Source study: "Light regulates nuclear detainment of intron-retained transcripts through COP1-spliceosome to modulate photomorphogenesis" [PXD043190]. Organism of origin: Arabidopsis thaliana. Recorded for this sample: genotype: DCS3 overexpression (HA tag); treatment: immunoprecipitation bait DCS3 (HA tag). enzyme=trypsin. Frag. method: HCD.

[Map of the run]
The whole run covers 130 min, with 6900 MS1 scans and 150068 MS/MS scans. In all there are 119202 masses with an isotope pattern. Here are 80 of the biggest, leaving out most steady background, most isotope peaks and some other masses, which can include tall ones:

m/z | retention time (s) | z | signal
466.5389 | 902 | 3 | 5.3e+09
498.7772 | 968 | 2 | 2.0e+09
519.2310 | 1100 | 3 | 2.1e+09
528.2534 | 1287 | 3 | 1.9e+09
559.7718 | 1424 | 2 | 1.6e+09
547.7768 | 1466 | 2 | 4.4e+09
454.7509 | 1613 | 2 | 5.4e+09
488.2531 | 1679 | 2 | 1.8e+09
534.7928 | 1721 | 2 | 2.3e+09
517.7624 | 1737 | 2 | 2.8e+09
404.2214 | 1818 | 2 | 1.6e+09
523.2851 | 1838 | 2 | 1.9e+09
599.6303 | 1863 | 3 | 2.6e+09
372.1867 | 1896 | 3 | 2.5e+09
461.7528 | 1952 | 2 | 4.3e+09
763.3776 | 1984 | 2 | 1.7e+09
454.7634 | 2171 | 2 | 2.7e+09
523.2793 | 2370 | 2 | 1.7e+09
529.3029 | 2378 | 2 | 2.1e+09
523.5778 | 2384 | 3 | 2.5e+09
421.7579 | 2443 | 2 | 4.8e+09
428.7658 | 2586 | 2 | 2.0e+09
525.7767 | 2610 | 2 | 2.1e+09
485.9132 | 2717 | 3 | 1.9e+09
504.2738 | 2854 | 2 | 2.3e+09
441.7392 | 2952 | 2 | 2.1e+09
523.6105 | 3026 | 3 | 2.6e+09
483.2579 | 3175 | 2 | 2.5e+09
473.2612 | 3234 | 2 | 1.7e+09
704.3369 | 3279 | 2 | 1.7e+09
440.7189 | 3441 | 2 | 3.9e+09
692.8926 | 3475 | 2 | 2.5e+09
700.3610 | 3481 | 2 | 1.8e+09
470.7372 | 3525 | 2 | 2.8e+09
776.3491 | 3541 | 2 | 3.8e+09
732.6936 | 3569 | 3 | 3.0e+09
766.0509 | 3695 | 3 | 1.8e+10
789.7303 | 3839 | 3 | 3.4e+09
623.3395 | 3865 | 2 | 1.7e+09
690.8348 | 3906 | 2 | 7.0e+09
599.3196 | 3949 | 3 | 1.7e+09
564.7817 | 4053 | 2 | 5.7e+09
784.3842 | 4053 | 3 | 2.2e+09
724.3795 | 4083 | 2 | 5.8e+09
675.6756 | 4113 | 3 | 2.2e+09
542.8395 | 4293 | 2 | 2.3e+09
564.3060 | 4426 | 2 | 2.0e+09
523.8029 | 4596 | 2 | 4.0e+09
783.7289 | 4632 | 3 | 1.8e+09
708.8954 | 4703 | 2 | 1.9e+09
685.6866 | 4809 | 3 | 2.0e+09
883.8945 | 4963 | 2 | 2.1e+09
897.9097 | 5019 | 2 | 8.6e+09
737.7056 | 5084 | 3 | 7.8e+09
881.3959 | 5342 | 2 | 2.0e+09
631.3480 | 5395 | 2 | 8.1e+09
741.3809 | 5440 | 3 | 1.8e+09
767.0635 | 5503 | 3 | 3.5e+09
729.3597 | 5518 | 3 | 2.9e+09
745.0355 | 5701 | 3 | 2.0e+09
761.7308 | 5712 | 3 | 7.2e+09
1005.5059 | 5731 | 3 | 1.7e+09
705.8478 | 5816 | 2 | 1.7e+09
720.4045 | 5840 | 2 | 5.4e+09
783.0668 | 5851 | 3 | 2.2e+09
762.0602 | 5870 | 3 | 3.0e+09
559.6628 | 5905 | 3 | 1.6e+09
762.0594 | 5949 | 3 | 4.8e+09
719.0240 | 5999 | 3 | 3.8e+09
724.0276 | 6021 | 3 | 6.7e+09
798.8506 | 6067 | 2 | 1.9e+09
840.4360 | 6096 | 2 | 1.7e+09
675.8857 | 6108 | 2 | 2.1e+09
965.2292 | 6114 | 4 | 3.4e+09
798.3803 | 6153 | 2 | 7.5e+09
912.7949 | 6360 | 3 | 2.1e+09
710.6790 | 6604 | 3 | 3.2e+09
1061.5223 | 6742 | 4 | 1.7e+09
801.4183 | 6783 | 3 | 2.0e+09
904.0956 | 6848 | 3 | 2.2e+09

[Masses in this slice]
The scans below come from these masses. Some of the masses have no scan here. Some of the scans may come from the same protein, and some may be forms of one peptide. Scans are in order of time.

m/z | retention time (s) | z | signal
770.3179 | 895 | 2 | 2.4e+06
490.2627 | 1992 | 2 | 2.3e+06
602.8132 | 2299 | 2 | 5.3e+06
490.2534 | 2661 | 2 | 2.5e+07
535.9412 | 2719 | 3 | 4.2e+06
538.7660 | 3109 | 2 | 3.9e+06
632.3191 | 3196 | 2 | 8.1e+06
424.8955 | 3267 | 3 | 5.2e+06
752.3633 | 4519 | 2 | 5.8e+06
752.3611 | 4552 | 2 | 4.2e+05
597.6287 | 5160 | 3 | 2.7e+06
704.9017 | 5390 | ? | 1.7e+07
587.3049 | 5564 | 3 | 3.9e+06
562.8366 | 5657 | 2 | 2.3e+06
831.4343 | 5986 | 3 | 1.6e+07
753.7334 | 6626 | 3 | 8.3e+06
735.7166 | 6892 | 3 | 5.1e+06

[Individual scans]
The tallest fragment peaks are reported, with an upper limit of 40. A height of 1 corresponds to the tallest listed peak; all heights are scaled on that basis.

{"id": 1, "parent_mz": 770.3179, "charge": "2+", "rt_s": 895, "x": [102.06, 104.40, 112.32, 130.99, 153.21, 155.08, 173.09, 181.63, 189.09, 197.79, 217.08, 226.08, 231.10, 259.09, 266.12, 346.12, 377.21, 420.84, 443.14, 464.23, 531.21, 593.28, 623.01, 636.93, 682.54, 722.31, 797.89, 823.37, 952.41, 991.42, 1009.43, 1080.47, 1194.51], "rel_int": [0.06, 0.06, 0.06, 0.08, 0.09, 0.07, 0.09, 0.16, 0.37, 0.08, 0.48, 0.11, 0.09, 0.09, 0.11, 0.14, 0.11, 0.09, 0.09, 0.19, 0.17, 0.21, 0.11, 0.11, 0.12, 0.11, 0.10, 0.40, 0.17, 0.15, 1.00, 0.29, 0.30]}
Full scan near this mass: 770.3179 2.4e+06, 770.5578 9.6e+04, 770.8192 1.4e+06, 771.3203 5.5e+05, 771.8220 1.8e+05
Ions assigned: y3 +TEK = 377.21 | y4 +S = 464.23 | y5 +E = 593.28 | y6 +E = 722.31 | y7 +T = 823.37 | y8 +E = 952.41 | y9 +G = 1009.43 | y10 +A = 1080.47 | y11 +N = 1194.51 | b2 +SE = 217.08 | b3 +E = 346.12 | b5 +NA = 531.21 | y9-H2O = 991.42 | b4-NH3 = 443.14 | a2 = 189.09 | int. ET = 231.10 | int. EE = 259.09 | immonium E = 102.06
Peptide call: SEENAGETEESTEK
How sure: high, 99%
From: Probable methyltransferase PMT24 (At1g29470, Q6NPR7)

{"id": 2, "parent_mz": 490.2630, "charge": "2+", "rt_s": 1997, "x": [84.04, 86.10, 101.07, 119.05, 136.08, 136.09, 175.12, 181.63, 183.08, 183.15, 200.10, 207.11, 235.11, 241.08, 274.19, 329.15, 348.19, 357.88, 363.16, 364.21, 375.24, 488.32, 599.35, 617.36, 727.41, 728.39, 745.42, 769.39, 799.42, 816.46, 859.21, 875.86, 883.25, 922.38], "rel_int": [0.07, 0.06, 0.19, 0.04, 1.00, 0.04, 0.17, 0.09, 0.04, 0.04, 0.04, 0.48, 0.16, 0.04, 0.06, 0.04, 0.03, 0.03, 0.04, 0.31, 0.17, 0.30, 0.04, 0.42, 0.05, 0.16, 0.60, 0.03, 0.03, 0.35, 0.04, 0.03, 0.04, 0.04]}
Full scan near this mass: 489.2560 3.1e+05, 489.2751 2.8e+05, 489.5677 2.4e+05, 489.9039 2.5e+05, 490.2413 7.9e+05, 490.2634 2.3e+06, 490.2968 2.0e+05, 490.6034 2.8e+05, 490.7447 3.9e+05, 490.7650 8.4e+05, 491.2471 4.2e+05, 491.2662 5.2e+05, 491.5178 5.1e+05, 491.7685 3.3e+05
Ions assigned: y1 +R = 175.12 | y2 +V = 274.19 | y3 +T = 375.24 | y4 +L = 488.32 | y5 +E = 617.36 | y6 +Q = 745.42 | y7 +A = 816.46 | b2 +YA = 235.11 | b3 +Q = 363.16 | y5-H2O = 599.35 | y6-H2O = 727.41 | y6-NH3 = 728.39 | y6-H2O 2+ = 364.21 | a2 = 207.11 | int. AQ = 200.10 | int. AQE = 329.15 | immonium E-H2O = 84.04 | immonium L/I = 86.10 | immonium Q = 101.07 | immonium Y = 136.08
Peptide call: YAQELTVR
How sure: high, 99%
From: Small ribosomal subunit protein mL103 (rPPR7) (At4g36680, Q9M065)

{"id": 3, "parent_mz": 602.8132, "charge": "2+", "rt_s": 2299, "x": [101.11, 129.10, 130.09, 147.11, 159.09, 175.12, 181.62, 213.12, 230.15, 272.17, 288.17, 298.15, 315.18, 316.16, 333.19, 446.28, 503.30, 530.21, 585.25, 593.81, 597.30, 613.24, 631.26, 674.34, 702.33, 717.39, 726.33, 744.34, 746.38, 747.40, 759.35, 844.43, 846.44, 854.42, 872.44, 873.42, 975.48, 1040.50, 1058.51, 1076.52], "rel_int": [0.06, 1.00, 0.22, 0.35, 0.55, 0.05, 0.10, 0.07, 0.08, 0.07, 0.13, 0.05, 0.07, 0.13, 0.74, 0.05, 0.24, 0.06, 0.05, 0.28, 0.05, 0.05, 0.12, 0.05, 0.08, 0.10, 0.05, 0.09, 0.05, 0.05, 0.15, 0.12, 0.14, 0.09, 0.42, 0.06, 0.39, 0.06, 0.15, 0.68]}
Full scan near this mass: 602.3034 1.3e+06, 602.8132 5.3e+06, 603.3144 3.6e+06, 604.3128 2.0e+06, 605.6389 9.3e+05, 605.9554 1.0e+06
Ions assigned: y1 +K = 147.11 | y2 +W = 333.19 | y3 +I = 446.28 | y4 +G = 503.30 | y6 +DV = 717.39 | y7 +E = 846.44 | y8 +E = 975.48 | y9 +T = 1076.52 | b2 +KT = 230.15 | b6 = 702.33 | b7 +G = 759.35 | b8 +I = 872.44 | b9 +W = 1058.51 | y1-H2O = 129.10 | y1-NH3 = 130.09 | y2-H2O = 315.18 | y2-NH3 = 316.16 | b2-NH3 = 213.12 | b5-H2O = 585.25 | b8-H2O = 854.42 | b9-H2O = 1040.50 | a1 = 101.11 | a8 = 844.43 | precursor-H2O 2+ = 593.81 | immonium W = 159.09
Peptide call: KTEEDVGIWK
How sure: high, 99%
From: Probable methyltransferase PMT24 (At1g29470, Q6NPR7)

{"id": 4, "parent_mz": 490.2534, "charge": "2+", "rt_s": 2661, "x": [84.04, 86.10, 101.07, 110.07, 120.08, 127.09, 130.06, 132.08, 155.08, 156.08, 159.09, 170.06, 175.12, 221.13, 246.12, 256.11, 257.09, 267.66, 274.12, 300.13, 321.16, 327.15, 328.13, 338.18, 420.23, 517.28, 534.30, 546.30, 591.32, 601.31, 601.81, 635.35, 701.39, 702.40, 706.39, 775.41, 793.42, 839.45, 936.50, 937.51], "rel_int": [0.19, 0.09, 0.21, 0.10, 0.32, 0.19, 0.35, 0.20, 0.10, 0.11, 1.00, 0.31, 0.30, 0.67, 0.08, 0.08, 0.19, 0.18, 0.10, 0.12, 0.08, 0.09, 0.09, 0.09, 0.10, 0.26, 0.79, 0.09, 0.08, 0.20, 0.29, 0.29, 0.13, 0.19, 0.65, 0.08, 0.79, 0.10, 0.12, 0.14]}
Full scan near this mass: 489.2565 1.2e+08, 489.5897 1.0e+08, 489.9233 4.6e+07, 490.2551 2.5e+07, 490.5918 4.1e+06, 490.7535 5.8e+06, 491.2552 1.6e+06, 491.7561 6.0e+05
Ions assigned: y1 +R = 175.12 | y2 +Y = 338.18 | y4 +PV = 534.30 | y4 2+ = 267.66 | y5 +T = 635.35 | y6 +A = 706.39 | y7 +S = 793.42 | b2 +WS = 274.12 | y2-NH3 = 321.16 | y4-NH3 = 517.28 | y7-H2O = 775.41 | b2-H2O = 256.11 | b3-H2O = 327.15 | a2 = 246.12 | immonium W = 159.09
Peptide call: WSATPVYR
How sure: high, 99%
From: Probable methyltransferase PMT24 (At1g29470, Q6NPR7) (or a close relative)

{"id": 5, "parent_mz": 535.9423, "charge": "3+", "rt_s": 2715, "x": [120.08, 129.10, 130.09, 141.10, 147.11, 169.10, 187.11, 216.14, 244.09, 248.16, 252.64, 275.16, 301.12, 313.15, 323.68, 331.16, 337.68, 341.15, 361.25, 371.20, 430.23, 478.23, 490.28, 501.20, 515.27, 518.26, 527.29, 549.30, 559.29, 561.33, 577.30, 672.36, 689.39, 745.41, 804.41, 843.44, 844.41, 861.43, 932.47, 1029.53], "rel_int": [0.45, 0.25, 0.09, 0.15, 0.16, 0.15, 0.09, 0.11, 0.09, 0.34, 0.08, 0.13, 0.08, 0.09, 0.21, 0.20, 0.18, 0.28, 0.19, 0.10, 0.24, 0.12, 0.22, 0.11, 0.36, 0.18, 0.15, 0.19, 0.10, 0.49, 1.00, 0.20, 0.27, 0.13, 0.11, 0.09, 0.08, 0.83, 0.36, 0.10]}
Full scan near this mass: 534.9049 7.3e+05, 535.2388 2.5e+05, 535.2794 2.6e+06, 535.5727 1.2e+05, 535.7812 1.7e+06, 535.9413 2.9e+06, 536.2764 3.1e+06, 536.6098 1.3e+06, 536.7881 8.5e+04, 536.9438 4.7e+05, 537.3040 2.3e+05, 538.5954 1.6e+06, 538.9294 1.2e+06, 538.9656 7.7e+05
Ions assigned: y1 +K = 147.11 | y2 +T = 248.16 | y3 +I = 361.25 | y4 +E = 490.28 | y5 +A = 561.33 | y6 +Q = 689.39 | y7 +D = 804.41 | y8 +G = 861.43 | y9 +A = 932.47 | y10 +P = 1029.53 | y10 2+ = 515.27 | b2 +SK = 216.14 | b3 +D = 331.16 | b4 +V = 430.23 | b5 +F = 577.30 | b6 2+ +P = 337.68 | y1-H2O = 129.10 | y1-NH3 = 130.09 | y6-NH3 = 672.36 | y8-NH3 = 844.41 | b3-H2O = 313.15 | b5-H2O = 559.29 | a5 = 549.30 | int. PA-CO = 141.10 | int. PA = 169.10 | int. DQ = 244.09 | int. GDQ = 301.12 | int. PAGD = 341.15 | immonium F = 120.08
Peptide call: SKDVFPAGDQAEITK
How sure: high, 99%
From: Probable methyltransferase PMT24 (At1g29470, Q6NPR7)

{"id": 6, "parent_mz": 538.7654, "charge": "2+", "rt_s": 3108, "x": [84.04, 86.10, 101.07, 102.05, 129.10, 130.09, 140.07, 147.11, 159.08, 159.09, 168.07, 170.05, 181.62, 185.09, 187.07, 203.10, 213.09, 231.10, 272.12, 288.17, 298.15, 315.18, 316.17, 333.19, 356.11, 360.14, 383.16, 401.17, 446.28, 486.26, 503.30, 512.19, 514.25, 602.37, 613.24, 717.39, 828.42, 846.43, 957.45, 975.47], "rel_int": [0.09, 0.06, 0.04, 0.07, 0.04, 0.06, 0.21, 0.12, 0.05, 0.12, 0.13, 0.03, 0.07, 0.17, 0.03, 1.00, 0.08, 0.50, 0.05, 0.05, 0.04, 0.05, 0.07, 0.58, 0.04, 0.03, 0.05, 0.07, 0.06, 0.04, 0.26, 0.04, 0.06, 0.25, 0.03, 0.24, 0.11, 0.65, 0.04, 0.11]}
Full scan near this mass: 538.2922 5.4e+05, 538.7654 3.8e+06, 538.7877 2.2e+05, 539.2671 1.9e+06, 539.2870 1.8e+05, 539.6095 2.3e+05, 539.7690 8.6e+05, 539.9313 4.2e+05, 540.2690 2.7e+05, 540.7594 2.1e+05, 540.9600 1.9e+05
Against scan 3, this peptide measures about 128.10 Da lighter. The peaks in common include scan 3's y1, y2, y3, y4, y6, y7 and y8.
Ions assigned: y1 +K = 147.11 | y2 +W = 333.19 | y3 +I = 446.28 | y4 +G = 503.30 | y5 +V = 602.37 | y6 +D = 717.39 | y7 +E = 846.43 | y8 +E = 975.47 | b2 +TE = 231.10 | b3 +E = 360.14 | y1-H2O = 129.10 | y1-NH3 = 130.09 | y2-H2O = 315.18 | y2-NH3 = 316.17 | y7-H2O = 828.42 | b2-H2O = 213.09 | b6-H2O = 613.24 | a2 = 203.10 | int. DVG = 272.12 | int. EDVG = 401.17 | immonium E-H2O = 84.04 | immonium L/I = 86.10 | immonium E = 102.05 | immonium W = 159.09
Peptide call: TEEDVGIWK
How sure: high, 99%
From: Probable methyltransferase PMT24 (At1g29470, Q6NPR7)

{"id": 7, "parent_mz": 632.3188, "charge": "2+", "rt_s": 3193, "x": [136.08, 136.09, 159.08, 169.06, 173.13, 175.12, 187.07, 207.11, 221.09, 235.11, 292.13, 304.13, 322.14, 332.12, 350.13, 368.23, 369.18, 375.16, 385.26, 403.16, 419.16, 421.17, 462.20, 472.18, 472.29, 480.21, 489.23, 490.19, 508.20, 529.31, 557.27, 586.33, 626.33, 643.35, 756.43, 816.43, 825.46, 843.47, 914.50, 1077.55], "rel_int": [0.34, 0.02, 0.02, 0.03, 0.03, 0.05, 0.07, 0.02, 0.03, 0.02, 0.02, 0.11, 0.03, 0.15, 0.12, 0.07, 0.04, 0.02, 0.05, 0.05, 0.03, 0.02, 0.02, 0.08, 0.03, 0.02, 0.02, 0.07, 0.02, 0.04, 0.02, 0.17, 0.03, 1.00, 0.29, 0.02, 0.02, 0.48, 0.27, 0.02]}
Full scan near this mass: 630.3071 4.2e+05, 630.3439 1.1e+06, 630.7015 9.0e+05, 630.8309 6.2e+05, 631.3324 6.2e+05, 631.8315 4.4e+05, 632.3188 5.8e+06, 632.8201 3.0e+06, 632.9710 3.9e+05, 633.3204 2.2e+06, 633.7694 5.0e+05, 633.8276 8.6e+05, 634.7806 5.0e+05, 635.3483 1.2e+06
Ions assigned: y1 +R = 175.12 | y3 +PL = 385.26 | y4 +S = 472.29 | y5 +G = 529.31 | y6 +G = 586.33 | y7 +G = 643.35 | y8 +I = 756.43 | y9 +S = 843.47 | y10 +A = 914.50 | b2 +EG = 187.07 | b3 +Y = 350.13 | b4 +A = 421.17 | b5 +S = 508.20 | y3-NH3 = 368.23 | y7-NH3 = 626.33 | y9-H2O = 825.46 | b2-H2O = 169.06 | b3-H2O = 332.12 | b4-H2O = 403.16 | b5-H2O = 490.19 | a2 = 159.08 | a3 = 322.14 | a5 = 480.21 | int. YA-CO = 207.11 | int. GY = 221.09 | int. YA = 235.11 | int. GYA = 292.13 | immonium Y = 136.08
Peptide call: EGYASIGGGSPLR
How sure: high, 99%
From: Ferrochelatase-2, chloroplastic (FC2, O04921)

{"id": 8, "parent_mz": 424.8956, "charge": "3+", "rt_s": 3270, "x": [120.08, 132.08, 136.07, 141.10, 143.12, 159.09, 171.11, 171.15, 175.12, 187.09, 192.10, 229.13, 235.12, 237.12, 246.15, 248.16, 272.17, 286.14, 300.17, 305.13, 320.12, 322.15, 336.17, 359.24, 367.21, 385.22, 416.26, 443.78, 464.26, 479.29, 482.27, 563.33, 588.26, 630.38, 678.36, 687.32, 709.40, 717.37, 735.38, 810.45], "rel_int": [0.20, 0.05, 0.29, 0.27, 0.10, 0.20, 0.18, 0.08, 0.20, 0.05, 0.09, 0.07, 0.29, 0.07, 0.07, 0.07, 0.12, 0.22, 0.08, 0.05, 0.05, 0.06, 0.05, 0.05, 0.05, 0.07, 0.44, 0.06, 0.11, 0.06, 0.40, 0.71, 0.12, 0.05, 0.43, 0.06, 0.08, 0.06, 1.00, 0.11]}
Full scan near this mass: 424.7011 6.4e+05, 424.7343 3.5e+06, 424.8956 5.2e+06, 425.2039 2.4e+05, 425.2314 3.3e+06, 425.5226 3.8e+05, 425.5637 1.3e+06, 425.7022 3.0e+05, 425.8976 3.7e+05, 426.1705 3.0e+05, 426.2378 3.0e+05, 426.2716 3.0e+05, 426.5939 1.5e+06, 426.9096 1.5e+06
Ions assigned: y2 +TK = 248.16 | y3 +H = 385.22 | y4 +P = 482.27 | y6 +NI = 709.40 | y7 +T = 810.45 | b2 +IW = 300.17 | y3-H2O = 367.21 | y4-H2O = 464.26 | a2 = 272.17 | int. PHT = 336.17 | immonium Y = 136.07 | immonium W = 159.09
Peptide call: IWYTNIPHTK
How sure: high, 99%
From: Probable methyltransferase PMT24 (At1g29470, Q6NPR7)

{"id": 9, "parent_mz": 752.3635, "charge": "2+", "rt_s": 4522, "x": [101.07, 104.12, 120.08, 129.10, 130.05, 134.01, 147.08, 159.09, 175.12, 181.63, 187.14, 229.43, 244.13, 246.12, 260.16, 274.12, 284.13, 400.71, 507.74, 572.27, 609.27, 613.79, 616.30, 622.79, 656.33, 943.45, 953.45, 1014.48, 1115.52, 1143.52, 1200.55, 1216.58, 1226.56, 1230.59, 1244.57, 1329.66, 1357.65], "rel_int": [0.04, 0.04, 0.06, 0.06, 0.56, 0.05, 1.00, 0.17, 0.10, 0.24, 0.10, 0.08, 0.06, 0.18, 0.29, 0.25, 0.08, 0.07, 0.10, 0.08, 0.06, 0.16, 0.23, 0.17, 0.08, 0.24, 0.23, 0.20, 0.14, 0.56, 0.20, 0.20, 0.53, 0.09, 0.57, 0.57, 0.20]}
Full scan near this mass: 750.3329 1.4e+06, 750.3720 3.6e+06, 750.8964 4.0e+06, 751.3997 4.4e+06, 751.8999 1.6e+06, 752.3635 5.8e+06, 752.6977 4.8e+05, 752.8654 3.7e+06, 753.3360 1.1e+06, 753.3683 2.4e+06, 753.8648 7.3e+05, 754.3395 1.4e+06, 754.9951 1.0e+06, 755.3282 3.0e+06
Ions assigned: y1 +Q = 147.08 | y2 +I = 260.16 | b2 +SW = 274.12 | b4 +WR = 616.30 | b7 +PTE = 943.45 | b8 +A = 1014.48 | b8 2+ = 507.74 | b9 +E = 1143.52 | b9 2+ = 572.27 | b10 +T = 1244.57 | b10 2+ = 622.79 | b11 +I = 1357.65 | y1-NH3 = 130.05 | b10-H2O = 1226.56 | b10-H2O 2+ = 613.79 | a2 = 246.12 | a9 = 1115.52 | a11 = 1329.66 | immonium Q = 101.07 | immonium W = 159.09
Peptide call: SWWRPTEAETIQ
How sure: high, 99%
From: Probable methyltransferase PMT24 (At1g29470, Q6NPR7)

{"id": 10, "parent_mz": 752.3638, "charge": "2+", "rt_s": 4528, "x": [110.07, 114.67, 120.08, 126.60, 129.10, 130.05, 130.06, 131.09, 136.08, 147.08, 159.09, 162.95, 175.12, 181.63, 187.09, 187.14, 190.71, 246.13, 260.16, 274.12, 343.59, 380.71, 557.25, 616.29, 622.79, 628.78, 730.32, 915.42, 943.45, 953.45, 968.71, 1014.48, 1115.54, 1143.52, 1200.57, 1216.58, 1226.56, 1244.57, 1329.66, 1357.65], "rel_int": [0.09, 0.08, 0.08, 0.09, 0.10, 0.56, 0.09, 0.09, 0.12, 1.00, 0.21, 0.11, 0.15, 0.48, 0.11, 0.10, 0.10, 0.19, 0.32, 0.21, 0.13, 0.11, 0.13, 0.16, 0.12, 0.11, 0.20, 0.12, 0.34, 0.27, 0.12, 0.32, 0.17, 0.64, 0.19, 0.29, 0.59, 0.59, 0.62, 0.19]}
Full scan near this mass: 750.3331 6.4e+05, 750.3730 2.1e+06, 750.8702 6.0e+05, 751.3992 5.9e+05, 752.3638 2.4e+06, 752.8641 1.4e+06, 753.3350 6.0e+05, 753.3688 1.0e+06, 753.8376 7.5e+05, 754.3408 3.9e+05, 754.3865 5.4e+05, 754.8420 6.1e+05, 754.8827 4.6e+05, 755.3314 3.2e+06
The same precursor as scan 9 and at about the same time. The peaks in common include scan 9's b7, b8, b9, b10, b10 2+, b11, y1 and y2.
Ions assigned: y1 +Q = 147.08 | y2 +I = 260.16 | b2 +SW = 274.12 | b4 +WR = 616.29 | b7 +PTE = 943.45 | b8 +A = 1014.48 | b9 +E = 1143.52 | b10 +T = 1244.57 | b10 2+ = 622.79 | b11 +I = 1357.65 | y1-NH3 = 130.05 | b10-H2O = 1226.56 | a2 = 246.13 | a10 = 1216.58 | a11 = 1329.66 | immonium W = 159.09
Peptide call: SWWRPTEAETIQ
How sure: high, 99%
From: Probable methyltransferase PMT24 (At1g29470, Q6NPR7)

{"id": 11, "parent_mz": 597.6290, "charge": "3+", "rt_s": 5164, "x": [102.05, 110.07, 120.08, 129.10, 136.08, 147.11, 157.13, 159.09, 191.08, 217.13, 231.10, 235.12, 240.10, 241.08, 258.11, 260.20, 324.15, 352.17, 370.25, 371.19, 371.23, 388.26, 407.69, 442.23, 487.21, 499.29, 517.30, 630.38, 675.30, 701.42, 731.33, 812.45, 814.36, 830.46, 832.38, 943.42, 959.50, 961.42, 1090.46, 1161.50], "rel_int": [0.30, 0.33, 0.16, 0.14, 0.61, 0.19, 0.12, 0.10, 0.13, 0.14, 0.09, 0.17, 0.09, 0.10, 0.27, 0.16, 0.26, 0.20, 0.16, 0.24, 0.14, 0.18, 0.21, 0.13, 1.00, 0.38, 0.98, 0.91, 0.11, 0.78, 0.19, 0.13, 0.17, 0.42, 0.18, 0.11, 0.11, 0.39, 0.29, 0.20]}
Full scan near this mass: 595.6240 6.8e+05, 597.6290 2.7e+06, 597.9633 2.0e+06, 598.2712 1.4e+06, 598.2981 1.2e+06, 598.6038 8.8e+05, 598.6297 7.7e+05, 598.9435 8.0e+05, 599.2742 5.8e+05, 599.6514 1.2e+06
Ions assigned: y1 +K = 147.11 | y2 +I = 260.20 | y3 +Q = 388.26 | y4 +E = 517.30 | y5 +I = 630.38 | y6 +A = 701.42 | y7 +E = 830.46 | y8 +E = 959.50 | b3 +YWH = 487.21 | b5 +PF = 731.33 | b6 +T = 832.38 | b7 +E = 961.42 | b8 +E = 1090.46 | b9 +A = 1161.50 | y1-H2O = 129.10 | y3-H2O = 370.25 | y3-NH3 = 371.23 | y4-H2O = 499.29 | y7-H2O = 812.45 | b6-H2O = 814.36 | b6-H2O 2+ = 407.69 | b7-H2O = 943.42 | int. TE = 231.10 | int. HP = 235.12 | int. EQ-H2O = 240.10 | int. EQ = 258.11 | int. WH = 324.15 | int. IEQ = 371.19 | int. AIEQ = 442.23 | int. PFTEEA = 675.30 | immonium E = 102.05 | immonium H = 110.07 | immonium F = 120.08 | immonium Y = 136.08 | immonium W = 159.09
Peptide call: YWHPFTEEAIEQIK
How sure: high, 99%
From: Ferrochelatase-2, chloroplastic (FC2, O04921)

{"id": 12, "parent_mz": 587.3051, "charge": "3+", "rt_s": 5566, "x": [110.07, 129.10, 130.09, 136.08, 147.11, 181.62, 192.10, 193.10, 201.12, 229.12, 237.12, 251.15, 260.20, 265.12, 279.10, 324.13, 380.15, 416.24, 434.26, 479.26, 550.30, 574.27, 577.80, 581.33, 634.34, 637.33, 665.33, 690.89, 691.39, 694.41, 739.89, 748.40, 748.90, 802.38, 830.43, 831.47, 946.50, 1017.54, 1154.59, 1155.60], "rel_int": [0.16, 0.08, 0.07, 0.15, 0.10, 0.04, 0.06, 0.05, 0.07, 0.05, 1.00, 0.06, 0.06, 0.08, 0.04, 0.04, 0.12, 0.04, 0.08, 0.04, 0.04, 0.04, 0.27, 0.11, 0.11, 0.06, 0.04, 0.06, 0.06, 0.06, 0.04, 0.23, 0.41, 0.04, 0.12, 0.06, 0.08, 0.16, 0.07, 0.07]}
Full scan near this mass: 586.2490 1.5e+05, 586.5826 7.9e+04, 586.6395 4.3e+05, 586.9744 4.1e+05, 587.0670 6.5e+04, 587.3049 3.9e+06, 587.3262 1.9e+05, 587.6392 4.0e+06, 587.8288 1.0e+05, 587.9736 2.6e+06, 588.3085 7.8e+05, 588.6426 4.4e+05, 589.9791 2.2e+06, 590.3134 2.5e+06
Ions assigned: y1 +K = 147.11 | y2 +L = 260.20 | y4 +SS = 434.26 | y5 +F = 581.33 | y6 +L = 694.41 | y7 +H = 831.47 | y7 2+ = 416.24 | y8 +D = 946.50 | y9 +A = 1017.54 | y10 +H = 1154.59 | y10 2+ = 577.80 | y11 2+ +L = 634.34 | y12 2+ +L = 690.89 | y13 2+ +D = 748.40 | b2 +TY = 265.12 | b3 +D = 380.15 | y1-H2O = 129.10 | y1-NH3 = 130.09 | y13-NH3 2+ = 739.89 | a2 = 237.12 | int. SL = 201.12 | int. DL = 229.12 | int. LH = 251.15 | int. YD = 279.10 | int. HAD = 324.13 | int. DLLH = 479.26 | immonium H = 110.07 | immonium Y = 136.08 | y12 2+ M+1 = 691.39 | y13 2+ M+1 = 748.90 | y10 M+1 = 1155.60
Peptide call: TYDLLHADHLFSSLK
How sure: high, 99%
From: Probable methyltransferase PMT24 (At1g29470, Q6NPR7)

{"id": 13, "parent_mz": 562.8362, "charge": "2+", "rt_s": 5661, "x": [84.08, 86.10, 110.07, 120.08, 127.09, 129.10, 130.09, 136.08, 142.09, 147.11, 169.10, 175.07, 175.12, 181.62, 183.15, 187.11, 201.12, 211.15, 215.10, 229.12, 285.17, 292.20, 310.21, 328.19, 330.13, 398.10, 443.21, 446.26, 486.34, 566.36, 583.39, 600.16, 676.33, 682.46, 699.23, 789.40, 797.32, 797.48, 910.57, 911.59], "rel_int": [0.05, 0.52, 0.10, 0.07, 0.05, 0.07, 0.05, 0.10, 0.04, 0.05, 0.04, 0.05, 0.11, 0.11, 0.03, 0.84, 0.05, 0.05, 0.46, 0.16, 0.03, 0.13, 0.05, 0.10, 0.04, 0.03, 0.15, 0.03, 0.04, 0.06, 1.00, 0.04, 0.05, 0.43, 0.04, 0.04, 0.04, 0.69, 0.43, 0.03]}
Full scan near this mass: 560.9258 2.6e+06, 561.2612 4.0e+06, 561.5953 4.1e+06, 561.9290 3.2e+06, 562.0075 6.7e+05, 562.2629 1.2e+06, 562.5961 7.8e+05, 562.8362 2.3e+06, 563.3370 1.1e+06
Ions assigned: y1 +R = 175.12 | y4 +LVV = 486.34 | y5 +P = 583.39 | y5 2+ = 292.20 | y6 +V = 682.46 | y7 +D = 797.48 | y8 +I = 910.57 | b2 +DV = 215.10 | b3 +I = 328.19 | b4 +D = 443.21 | y5-NH3 = 566.36 | a2 = 187.11 | int. PL-CO = 183.15 | int. ID-CO = 201.12 | int. PL = 211.15 | int. ID = 229.12 | int. VPL = 310.21 | immonium L/I = 86.10
Peptide call: DVIDVPLVVR
How sure: high, 99%
From: L-arabinokinase (ARA1, O23461)

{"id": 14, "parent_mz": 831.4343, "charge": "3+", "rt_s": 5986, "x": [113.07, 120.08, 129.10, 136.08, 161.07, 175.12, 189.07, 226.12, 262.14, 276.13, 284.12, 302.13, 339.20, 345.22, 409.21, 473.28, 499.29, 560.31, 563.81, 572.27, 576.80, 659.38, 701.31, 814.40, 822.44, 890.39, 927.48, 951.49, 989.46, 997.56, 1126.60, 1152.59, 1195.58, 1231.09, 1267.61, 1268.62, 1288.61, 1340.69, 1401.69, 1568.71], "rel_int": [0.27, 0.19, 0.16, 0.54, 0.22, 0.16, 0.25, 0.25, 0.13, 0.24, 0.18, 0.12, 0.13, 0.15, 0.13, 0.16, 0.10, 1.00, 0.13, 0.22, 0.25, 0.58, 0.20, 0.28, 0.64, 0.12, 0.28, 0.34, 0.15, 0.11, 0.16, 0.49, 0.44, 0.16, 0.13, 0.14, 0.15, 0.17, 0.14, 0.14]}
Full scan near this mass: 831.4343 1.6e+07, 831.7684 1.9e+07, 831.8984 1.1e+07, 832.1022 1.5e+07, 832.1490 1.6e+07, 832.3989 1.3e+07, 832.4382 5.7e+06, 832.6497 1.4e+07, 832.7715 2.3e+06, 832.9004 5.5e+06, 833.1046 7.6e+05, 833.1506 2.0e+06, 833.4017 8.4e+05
Ions assigned: y2 +DK = 262.14 | y3 +F = 409.21 | y4 +Y = 572.27 | y5 +E = 701.31 | y6 +L = 814.40 | y7 +L = 927.48 | y9 +PQ = 1152.59 | y9 2+ = 576.80 | y10 +D = 1267.61 | b2 2+ +KK = 129.10 | b9 = 997.56 | b9 2+ = 499.29 | b10 +E = 1126.60 | b10 2+ = 563.81 | b12 +VD = 1340.69 | int. PQL = 339.20 | immonium F = 120.08 | immonium Y = 136.08 | y10 M+1 = 1268.62
Peptide call: KKPTLNSLDEVDPQLLEYFDK
How sure: high, 99%
From: Iron-sulfur cluster assembly SufBD family protein ABCI8, chloroplastic (ABCI8, Q9ZS97)
Probable second peptide in the scan: GMVDSVFQAPMGTGTHHAVLSSYEYVSQGLR/4 at m/z 831.90, with y1 = 175.12 | b2 = 189.07 | y3 = 345.22 | y4 = 473.28 | y5 = 560.31 | y6 = 659.38 | y7 = 822.44 | y8 = 951.49 | y11 = 1288.61 | y12 = 1401.69

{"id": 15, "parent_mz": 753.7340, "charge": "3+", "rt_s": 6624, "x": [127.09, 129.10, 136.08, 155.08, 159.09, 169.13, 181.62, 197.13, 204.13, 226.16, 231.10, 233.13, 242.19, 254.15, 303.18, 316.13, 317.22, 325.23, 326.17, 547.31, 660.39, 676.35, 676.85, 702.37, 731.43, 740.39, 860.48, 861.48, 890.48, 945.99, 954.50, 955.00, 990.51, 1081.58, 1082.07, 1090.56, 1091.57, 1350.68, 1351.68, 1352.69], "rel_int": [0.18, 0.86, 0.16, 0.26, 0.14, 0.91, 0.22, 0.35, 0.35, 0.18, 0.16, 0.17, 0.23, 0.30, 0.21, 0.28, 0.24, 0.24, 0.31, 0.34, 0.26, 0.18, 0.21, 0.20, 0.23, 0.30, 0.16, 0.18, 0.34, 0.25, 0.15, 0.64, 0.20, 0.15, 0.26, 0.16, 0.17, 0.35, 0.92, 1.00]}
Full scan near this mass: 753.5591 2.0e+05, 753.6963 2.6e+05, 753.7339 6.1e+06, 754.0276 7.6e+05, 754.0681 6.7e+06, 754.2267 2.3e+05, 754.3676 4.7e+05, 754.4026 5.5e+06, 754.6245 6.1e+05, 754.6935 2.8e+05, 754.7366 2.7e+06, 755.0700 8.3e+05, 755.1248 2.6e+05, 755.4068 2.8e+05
Ions assigned: y2 +GK = 204.13 | y3 +L = 317.22 | y5 +TE = 547.31 | y6 +I = 660.39 | y7 +A = 731.43 | y8 +E = 860.48 | y10 +TE = 1090.56 | y12 +PY = 1350.68 | b3 +VGP = 254.15 | a2 = 129.10 | a3 = 226.16 | int. PVE = 326.17 | immonium Y = 136.08 | immonium W = 159.09 | y10 M+1 = 1091.57
Peptide call: VGPVEWLKPYTEEAITELGK
How sure: fairly high, 90%
From: Ferrochelatase-2, chloroplastic (FC2, O04921)

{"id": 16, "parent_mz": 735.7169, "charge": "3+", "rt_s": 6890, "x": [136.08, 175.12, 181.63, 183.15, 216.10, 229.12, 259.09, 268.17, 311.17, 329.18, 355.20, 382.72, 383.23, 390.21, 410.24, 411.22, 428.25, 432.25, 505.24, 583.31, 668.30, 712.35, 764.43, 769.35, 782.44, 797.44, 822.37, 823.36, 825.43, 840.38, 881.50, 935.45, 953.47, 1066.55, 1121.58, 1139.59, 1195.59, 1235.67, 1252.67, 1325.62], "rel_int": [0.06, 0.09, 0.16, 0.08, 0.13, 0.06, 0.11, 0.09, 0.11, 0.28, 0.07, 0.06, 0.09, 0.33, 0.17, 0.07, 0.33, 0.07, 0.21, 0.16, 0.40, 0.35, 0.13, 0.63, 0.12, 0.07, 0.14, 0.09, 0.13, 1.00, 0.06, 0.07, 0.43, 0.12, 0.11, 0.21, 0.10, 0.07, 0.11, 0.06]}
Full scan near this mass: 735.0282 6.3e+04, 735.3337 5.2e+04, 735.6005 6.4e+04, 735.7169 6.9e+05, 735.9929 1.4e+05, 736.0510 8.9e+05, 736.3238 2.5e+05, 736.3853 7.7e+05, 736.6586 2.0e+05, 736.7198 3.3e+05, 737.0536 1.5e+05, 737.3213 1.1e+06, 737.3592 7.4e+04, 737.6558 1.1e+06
Ions assigned: y1 +R = 175.12 | y3 +SQ = 390.21 | y4 +D = 505.24 | y5 +Y = 668.30 | y6 +T = 769.35 | y7 +A = 840.38 | y8 +L = 953.47 | y9 +L = 1066.55 | y10 +E = 1195.59 | y12 2+ +VE = 712.35 | b2 +QS = 216.10 | b3 +L = 329.18 | b4 +V = 428.25 | b8 = 782.44 | b9 +V = 881.50 | b11 +EE = 1139.59 | b12 +L = 1252.67 | y7-H2O = 822.37 | y7-NH3 = 823.36 | y8-H2O = 935.45 | b3-H2O = 311.17 | b4-H2O = 410.24 | b4-NH3 = 411.22 | b8-H2O = 764.43 | b11-H2O = 1121.58 | int. VE = 229.12 | int. EE = 259.09 | int. PLG = 268.17 | int. PLGS = 355.20 | int. PLGSVE = 583.31 | immonium Y = 136.08
Peptide call: QSLVPLGSVEELLATYDSQR
How sure: high, 99%
From: Ferrochelatase-2, chloroplastic (FC2, O04921)

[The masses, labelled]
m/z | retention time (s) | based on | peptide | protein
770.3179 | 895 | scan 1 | SEENAGETEESTEK | At1g29470
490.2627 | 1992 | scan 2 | YAQELTVR | At4g36680
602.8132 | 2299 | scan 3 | KTEEDVGIWK | At1g29470
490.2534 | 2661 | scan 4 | WSATPVYR | At1g29470 (or a close relative)
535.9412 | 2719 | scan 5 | SKDVFPAGDQAEITK | At1g29470
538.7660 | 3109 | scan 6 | TEEDVGIWK | At1g29470
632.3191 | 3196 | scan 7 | EGYASIGGGSPLR | FC2
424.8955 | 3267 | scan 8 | IWYTNIPHTK | At1g29470
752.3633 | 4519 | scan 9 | SWWRPTEAETIQ | At1g29470
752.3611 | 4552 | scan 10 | SWWRPTEAETIQ | At1g29470
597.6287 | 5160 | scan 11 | YWHPFTEEAIEQIK | FC2
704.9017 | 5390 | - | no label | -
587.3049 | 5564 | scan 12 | TYDLLHADHLFSSLK | At1g29470
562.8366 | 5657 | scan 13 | DVIDVPLVVR | ARA1
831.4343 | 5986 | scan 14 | KKPTLNSLDEVDPQLLEYFDK | ABCI8
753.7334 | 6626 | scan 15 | VGPVEWLKPYTEEAITELGK | FC2
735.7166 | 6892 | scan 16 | QSLVPLGSVEELLATYDSQR | FC2

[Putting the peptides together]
- Scans 1, 3, 4, 5, 6, 8, 9, 10 and 12: 8 peptides of Probable methyltransferase PMT24 (At1g29470, Q6NPR7). These scans cover residues 183-211, 305-314, 464-481, 679-693 and 755-766 of its 770 residues. 1 of the peptides could also come from a close relative.
- Scans 7, 11, 15 and 16: 4 peptides of Ferrochelatase-2, chloroplastic (FC2, O04921). These scans cover residues 158-170, 199-212, 341-360 and 439-458 of its 512 residues.